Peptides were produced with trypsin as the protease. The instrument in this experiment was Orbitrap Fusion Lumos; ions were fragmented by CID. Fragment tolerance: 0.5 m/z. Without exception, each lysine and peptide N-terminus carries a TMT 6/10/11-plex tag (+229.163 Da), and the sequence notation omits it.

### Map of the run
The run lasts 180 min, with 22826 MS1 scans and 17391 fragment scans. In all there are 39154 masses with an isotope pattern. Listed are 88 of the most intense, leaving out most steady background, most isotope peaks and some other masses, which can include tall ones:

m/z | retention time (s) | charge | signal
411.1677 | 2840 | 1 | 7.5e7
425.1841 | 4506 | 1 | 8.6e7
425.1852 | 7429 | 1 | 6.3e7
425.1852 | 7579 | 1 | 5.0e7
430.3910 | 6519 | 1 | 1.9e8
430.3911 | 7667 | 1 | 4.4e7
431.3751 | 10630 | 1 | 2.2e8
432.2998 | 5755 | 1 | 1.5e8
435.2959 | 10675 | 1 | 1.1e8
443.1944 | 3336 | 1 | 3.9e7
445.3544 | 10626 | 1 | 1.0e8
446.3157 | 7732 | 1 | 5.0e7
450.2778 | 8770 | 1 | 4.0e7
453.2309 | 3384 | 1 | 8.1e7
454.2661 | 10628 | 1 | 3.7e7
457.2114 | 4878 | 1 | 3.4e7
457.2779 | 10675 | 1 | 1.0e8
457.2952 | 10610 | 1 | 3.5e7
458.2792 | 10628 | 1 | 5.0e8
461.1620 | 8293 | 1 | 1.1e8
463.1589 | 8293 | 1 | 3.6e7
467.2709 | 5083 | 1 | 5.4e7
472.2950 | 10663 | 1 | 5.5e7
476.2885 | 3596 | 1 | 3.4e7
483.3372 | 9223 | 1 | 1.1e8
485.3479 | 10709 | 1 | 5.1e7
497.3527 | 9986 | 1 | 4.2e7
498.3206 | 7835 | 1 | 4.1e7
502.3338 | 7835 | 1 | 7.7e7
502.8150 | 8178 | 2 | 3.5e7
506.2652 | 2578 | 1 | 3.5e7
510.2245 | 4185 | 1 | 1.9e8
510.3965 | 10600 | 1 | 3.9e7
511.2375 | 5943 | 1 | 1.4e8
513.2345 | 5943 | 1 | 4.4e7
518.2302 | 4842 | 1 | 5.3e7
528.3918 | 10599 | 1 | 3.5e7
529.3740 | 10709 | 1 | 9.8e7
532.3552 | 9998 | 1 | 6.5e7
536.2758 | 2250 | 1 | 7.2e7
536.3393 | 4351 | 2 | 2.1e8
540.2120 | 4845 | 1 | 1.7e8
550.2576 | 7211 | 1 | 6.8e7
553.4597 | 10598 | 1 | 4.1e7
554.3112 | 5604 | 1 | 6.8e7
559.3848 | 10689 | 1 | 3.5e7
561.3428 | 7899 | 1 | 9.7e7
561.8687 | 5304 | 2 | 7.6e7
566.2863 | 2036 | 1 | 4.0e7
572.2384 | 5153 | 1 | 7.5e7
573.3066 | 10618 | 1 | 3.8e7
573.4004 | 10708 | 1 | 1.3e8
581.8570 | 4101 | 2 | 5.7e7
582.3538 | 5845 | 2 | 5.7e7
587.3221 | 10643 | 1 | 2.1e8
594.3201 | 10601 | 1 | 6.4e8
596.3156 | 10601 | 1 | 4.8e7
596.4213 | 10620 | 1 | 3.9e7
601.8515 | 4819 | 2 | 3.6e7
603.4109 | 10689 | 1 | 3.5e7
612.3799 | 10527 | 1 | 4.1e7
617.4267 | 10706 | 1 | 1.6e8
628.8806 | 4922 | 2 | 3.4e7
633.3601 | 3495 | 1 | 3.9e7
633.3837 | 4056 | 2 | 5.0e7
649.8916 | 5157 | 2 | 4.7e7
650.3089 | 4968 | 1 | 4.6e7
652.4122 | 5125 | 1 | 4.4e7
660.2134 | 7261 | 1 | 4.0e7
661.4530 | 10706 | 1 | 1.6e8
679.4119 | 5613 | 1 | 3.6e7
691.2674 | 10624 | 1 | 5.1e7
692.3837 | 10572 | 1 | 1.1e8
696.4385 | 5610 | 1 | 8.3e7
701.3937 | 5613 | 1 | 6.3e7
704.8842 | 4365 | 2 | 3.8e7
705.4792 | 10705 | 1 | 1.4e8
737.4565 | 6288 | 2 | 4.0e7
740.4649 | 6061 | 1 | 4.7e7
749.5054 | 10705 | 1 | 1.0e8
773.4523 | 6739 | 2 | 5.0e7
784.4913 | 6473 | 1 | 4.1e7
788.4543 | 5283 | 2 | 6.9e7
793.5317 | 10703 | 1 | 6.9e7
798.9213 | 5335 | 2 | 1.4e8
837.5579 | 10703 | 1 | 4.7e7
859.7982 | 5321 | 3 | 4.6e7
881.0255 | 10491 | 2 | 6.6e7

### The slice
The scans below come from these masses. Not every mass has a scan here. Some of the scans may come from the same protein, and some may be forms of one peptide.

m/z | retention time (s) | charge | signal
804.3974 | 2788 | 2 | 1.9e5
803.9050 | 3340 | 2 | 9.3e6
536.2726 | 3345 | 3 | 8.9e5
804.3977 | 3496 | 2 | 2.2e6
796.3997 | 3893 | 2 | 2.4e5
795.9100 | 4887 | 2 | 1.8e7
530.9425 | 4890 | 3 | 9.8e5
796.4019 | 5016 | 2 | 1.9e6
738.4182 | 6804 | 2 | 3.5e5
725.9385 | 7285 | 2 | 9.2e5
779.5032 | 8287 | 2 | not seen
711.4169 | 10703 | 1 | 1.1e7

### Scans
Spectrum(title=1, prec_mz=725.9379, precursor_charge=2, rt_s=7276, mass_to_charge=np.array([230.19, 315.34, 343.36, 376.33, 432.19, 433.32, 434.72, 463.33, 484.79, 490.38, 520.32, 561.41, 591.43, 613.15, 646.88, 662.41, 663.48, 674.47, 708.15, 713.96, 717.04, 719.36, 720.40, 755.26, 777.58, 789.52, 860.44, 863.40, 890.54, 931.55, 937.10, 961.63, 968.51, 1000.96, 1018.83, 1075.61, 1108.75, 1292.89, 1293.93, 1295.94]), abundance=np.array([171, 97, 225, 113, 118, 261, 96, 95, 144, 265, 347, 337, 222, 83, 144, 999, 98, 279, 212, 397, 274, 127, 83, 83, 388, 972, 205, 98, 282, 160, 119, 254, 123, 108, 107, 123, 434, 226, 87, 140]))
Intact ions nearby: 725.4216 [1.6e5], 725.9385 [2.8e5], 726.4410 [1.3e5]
Plausible peptides:
1. LFALDAASGK | confident, 99%
Fragment annotation: a1 315.34 | b1 343.36 | y1 376.33 | y2 433.32 | b2 490.38 | y3 520.32 | b3 561.41 | y4 591.43 | y5 662.41 | y5+i 663.48 | b4 674.47 | precursor-H2O²⁺ 717.04 | y6 777.58 | b5 789.52 | b6 860.44 | y7 890.54 | b7 931.55 | y8 961.63 | b9 1075.61 | y9 1108.75

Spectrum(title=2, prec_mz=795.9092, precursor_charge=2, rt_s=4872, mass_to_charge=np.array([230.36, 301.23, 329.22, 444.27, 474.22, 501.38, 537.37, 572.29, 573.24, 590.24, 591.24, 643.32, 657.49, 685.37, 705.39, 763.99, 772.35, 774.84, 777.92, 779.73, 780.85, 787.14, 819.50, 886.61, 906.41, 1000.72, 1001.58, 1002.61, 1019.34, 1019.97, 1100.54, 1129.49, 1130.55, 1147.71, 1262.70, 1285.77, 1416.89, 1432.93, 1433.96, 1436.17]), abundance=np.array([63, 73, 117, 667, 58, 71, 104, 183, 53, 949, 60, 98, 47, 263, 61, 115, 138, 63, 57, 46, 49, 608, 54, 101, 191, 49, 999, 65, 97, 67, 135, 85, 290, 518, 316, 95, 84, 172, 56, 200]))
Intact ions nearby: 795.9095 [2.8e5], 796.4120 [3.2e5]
Plausible peptides:
1. VDQLSNDVNAMR | confident, 99%
Fragment annotation: a1 301.23 | b1 329.22 | b2 444.27 | y4-NH3 474.22 | b3 572.29 | y5 590.24 | y5+i 591.24 | a4 657.49 | b4 685.37 | y6 705.39 | b5 772.35 | precursor-H2O²⁺ 787.14 | y7 819.50 | b6 886.61 | y8 906.41 | b7 1001.58 | y9 1019.34 | b8 1100.54 | y10-H2O 1129.49 | y10-NH3 1130.55 | y10 1147.71 | y11 1262.70 | b10 1285.77 | b11 1416.89

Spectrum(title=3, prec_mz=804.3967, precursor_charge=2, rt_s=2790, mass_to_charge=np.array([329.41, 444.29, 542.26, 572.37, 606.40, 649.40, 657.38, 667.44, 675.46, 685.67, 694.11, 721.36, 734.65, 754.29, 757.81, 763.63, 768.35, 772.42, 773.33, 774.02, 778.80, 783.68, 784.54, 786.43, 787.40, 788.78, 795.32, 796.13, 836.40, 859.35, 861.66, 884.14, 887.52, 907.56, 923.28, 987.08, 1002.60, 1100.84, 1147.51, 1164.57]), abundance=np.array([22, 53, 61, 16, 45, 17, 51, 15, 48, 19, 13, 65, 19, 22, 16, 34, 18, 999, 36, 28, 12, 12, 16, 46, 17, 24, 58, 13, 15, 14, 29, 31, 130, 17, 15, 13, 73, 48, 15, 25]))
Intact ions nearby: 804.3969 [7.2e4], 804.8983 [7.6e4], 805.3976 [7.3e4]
Against scan 2, the neutral mass is about 16.97 Da heavier. Shared peaks include scan 2's b1, b2 and b5. Shifted by that mass: scan 2's y10 to 1164.57.
Plausible peptides:
1. VDQLSN(deam)DVNAM(ox)R | confident, 99%
Fragment annotation: b1 329.41 | b2 444.29 | y5 606.40 | a4 657.38 | y6 721.36 | b5-H2O 754.29 | b5 772.42 | b5+i 773.33 | b6 887.52 | b7 1002.60 | y10 1164.57

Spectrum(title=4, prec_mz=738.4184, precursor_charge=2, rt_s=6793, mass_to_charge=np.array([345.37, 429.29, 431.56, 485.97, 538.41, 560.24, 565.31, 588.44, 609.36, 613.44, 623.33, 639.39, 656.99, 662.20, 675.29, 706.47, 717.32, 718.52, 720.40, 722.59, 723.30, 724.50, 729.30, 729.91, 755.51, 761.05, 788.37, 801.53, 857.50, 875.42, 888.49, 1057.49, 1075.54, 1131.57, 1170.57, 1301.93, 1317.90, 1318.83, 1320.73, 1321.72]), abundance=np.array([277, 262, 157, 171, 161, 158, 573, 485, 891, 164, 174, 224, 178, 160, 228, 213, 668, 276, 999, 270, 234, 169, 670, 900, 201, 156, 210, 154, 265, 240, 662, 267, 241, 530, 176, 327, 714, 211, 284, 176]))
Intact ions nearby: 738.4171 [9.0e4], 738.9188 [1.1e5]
Plausible peptides:
1. DNESLSLSILR | confident, 99%
Fragment annotation: b1 345.37 | a3 560.24 | b3 588.44 | b4 675.29 | precursor-H2O²⁺ 729.30 | b5 788.37 | y7 801.53 | b6-H2O 857.50 | b6 875.42 | y8 888.49 | b8-H2O 1057.49 | b8 1075.54 | y10 1131.57 | b9-H2O 1170.57 | b10 1301.93

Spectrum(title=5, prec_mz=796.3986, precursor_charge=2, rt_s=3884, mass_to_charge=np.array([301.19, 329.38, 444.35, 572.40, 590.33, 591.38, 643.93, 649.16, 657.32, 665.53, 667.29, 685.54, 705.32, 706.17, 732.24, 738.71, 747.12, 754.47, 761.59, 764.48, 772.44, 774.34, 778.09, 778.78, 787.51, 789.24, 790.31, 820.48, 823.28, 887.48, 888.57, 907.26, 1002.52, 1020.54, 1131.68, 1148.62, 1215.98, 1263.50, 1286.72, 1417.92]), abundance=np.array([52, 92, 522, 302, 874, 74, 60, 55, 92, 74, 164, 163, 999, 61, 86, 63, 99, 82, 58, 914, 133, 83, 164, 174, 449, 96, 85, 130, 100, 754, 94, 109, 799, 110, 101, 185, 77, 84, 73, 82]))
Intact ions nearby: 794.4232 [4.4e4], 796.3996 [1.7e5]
Relative to scan 2, this peptide measures about 0.98 Da heavier. The peaks in common include scan 2's b1, b2, b3, b4, b5, y5 and y6.
Plausible peptides:
1. VDQLSN(deam)DVNAMR | confident, 99%
Fragment annotation: a1 301.19 | b1 329.38 | b2 444.35 | b3 572.40 | y5 590.33 | y5+i 591.38 | b4 685.54 | y6 705.32 | y6+i 706.17 | b5-H2O 754.47 | b5 772.44 | precursor-H2O²⁺ 787.51 | y7 820.48 | b6 887.48 | b6+i 888.57 | b7 1002.52 | y9 1020.54 | y10 1148.62 | y11 1263.50 | b10 1286.72

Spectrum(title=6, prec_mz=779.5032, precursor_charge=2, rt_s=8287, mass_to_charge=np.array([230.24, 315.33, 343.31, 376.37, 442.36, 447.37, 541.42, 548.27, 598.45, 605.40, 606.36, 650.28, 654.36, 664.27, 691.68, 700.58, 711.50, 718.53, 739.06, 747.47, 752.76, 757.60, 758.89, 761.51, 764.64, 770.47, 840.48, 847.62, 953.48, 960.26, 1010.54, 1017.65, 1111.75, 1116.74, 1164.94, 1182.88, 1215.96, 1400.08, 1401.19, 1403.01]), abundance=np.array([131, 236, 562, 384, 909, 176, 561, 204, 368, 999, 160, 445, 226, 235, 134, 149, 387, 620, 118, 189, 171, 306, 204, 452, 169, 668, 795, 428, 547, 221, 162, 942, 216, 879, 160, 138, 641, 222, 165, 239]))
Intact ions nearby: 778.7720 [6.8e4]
Plausible peptides:
1. LVVGLEIGTAK | confident, 99%
Fragment annotation: a1 315.33 | b1 343.31 | y1 376.37 | b2 442.36 | y2 447.37 | b3 541.42 | y3 548.27 | b4 598.45 | y4 605.40 | y4+i 606.36 | y5-H2O 700.58 | b5 711.50 | y5 718.53 | precursor-H2O²⁺ 770.47 | b6 840.48 | y6 847.62 | b8 1010.54 | y8 1017.65 | b9 1111.75 | y9 1116.74 | b10 1182.88 | y10 1215.96

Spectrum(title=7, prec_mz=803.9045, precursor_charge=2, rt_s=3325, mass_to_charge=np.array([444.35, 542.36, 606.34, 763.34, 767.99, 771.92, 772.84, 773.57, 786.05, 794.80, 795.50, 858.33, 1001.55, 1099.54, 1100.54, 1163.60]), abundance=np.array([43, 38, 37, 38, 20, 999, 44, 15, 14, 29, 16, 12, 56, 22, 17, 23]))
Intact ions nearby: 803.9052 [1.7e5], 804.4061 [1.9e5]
Relative to scan 2, this peptide measures about 15.99 Da heavier. The peaks in common include that scan's b2 and b7. Shifted by that mass: scan 2's y5 to 606.34, y10 to 1163.60.
Plausible peptides:
1. VDQLSNDVNAM(ox)R | fairly confident, 90%
Fragment annotation: b2 444.35 | y5 606.34 | precursor-H2O²⁺ 794.80 | b7 1001.55 | y10 1163.60

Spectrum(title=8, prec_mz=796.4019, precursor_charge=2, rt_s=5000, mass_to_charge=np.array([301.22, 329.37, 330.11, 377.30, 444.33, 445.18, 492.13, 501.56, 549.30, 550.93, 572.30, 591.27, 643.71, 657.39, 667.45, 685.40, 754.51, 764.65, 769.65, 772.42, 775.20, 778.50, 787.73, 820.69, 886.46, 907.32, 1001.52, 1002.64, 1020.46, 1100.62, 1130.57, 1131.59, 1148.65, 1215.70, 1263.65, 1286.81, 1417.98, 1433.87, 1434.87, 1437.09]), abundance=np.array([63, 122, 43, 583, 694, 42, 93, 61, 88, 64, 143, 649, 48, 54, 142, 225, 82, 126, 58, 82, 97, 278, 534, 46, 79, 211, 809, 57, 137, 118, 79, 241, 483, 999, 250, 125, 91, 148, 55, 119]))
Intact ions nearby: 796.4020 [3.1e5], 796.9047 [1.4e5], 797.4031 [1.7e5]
The same precursor as scan 5, but 19 min later. A modification may sit on another residue here, which would move the fragments between the two sites. The peaks in common include scan 5's b2, b3, b4, b5, b10, y9, y10 and y11.
Plausible peptides:
1. VDQLSNDVN(deam)AMR | confident, 99%
Fragment annotation: a1 301.22 | b1 329.37 | y3 377.30 | b2 444.33 | b2+i 445.18 | y4 492.13 | b3 572.30 | y5 591.27 | a4 657.39 | b4-H2O 667.45 | b4 685.40 | b5-H2O 754.51 | b5 772.42 | precursor-H2O²⁺ 787.73 | b6 886.46 | y8 907.32 | b7 1001.52 | y9 1020.46 | b8 1100.62 | y10-H2O 1130.57 | y10-NH3 1131.59 | y10 1148.65 | b9 1215.70 | y11 1263.65 | b10 1286.81 | b11 1417.98

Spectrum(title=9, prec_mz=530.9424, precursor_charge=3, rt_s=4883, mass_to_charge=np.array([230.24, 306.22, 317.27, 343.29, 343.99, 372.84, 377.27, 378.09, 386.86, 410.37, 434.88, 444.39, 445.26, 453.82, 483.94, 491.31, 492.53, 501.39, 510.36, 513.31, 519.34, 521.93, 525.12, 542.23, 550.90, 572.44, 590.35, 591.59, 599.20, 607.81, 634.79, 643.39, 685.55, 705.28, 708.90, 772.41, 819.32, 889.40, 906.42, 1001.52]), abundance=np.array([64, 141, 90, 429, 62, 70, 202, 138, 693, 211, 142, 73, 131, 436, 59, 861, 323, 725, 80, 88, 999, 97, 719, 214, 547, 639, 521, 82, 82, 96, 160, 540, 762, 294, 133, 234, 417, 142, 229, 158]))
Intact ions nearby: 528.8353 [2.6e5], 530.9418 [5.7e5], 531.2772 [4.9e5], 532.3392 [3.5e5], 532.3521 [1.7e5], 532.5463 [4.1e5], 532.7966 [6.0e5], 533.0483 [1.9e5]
The same neutral mass as scan 2, at another charge and at about the same time. The peaks in common include scan 2's b3, b4, b5, b7, y5, y6, y7 and y8.
Plausible peptides:
1. VDQLSNDVNAMR | confident, 99%
Fragment annotation: y2 306.22 | y3 377.27 | y7²⁺ 410.37 | b6-H2O²⁺ 434.88 | b2 444.39 | y8²⁺ 453.82 | y4 491.31 | b7²⁺ 501.39 | y9²⁺ 510.36 | precursor-H2O³⁺ 525.12 | b8²⁺ 550.90 | b3 572.44 | y5 590.35 | b9²⁺ 607.81 | b10²⁺ 643.39 | b4 685.55 | y6 705.28 | b11²⁺ 708.90 | b5 772.41 | y7 819.32 | y8-NH3 889.40 | y8 906.42 | b7 1001.52

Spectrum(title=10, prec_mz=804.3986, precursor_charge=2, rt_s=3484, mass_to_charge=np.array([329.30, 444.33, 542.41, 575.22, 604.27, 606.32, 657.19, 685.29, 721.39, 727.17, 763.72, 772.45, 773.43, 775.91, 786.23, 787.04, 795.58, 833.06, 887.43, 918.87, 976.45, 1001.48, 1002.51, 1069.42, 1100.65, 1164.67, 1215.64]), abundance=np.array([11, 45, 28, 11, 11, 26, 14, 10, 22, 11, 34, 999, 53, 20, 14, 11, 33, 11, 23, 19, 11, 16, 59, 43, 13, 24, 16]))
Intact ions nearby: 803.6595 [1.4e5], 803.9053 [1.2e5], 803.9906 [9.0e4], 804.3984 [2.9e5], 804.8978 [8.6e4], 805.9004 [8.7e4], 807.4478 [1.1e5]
The same precursor as scan 3, but 12 min later. Recurring here: that scan's b1, b2, b5, b6, b7, y5, y6 and y10.
Plausible peptides:
1. VDQLSN(deam)DVNAM(ox)R | tentative, 55%
2. VDQ(deam)LSNDVNAM(ox)R | doubtful, 30%
Localization is not certain.
Fragment annotation (first sequence): b1 329.30 | b2 444.33 | y5 606.32 | y6 721.39 | b5 772.45 | b5+i 773.43 | precursor-H2O²⁺ 795.58 | b6 887.43 | b7 1002.51 | y10 1164.67 | b9 1215.64

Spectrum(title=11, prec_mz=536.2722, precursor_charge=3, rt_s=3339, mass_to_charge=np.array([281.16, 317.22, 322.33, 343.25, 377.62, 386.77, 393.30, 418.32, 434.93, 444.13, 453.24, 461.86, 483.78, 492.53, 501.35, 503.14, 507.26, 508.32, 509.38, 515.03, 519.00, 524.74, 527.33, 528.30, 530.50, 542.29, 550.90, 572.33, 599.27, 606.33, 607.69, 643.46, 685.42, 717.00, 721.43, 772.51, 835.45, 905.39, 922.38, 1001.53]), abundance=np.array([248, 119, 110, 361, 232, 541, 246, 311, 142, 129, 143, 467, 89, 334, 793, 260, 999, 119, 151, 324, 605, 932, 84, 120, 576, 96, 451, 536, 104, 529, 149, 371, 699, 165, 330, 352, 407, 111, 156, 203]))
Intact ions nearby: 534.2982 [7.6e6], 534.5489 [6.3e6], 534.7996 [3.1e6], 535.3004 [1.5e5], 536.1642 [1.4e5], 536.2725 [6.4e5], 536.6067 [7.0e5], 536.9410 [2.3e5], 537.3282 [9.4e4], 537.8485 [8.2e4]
Relative to scan 3, this peptide measures about 0.98 Da lighter. Shared peaks include scan 3's b5, y5 and y6.
Plausible peptides:
1. VDQLSNDVNAM(ox)R | confident, 99%
Fragment annotation: y2 322.33 | y3 393.30 | y7²⁺ 418.32 | b6-H2O²⁺ 434.93 | b6²⁺ or b2 444.13 | y8²⁺ 461.86 | b7-H2O²⁺ 492.53 | b7²⁺ 501.35 | y4 507.26 | y4+i 508.32 | y9-H2O²⁺ 509.38 | precursor-H2O³⁺ 530.50 | b8²⁺ 550.90 | b3 572.33 | y5 606.33 | b9²⁺ 607.69 | b10²⁺ 643.46 | b4 685.42 | b11²⁺ 717.00 | y6 721.43 | b5 772.51 | y7 835.45 | y8-NH3 905.39 | y8 922.38 | b7 1001.53

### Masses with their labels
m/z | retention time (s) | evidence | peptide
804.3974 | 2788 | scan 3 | VDQLSN(deam)DVNAM(ox)R
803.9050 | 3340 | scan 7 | VDQLSNDVNAM(ox)R
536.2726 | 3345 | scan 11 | VDQLSNDVNAM(ox)R
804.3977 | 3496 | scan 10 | VDQLSN(deam)DVNAM(ox)R (site uncertain)
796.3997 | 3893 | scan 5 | VDQLSN(deam)DVNAMR
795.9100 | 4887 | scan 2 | VDQLSNDVNAMR
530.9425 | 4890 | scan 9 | VDQLSNDVNAMR
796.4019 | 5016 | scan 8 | VDQLSNDVN(deam)AMR
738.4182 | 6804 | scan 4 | DNESLSLSILR
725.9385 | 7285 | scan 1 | LFALDAASGK
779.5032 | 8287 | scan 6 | LVVGLEIGTAK
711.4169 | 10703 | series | likely a PEG-type polymer or detergent, in a series with steps of C2H4O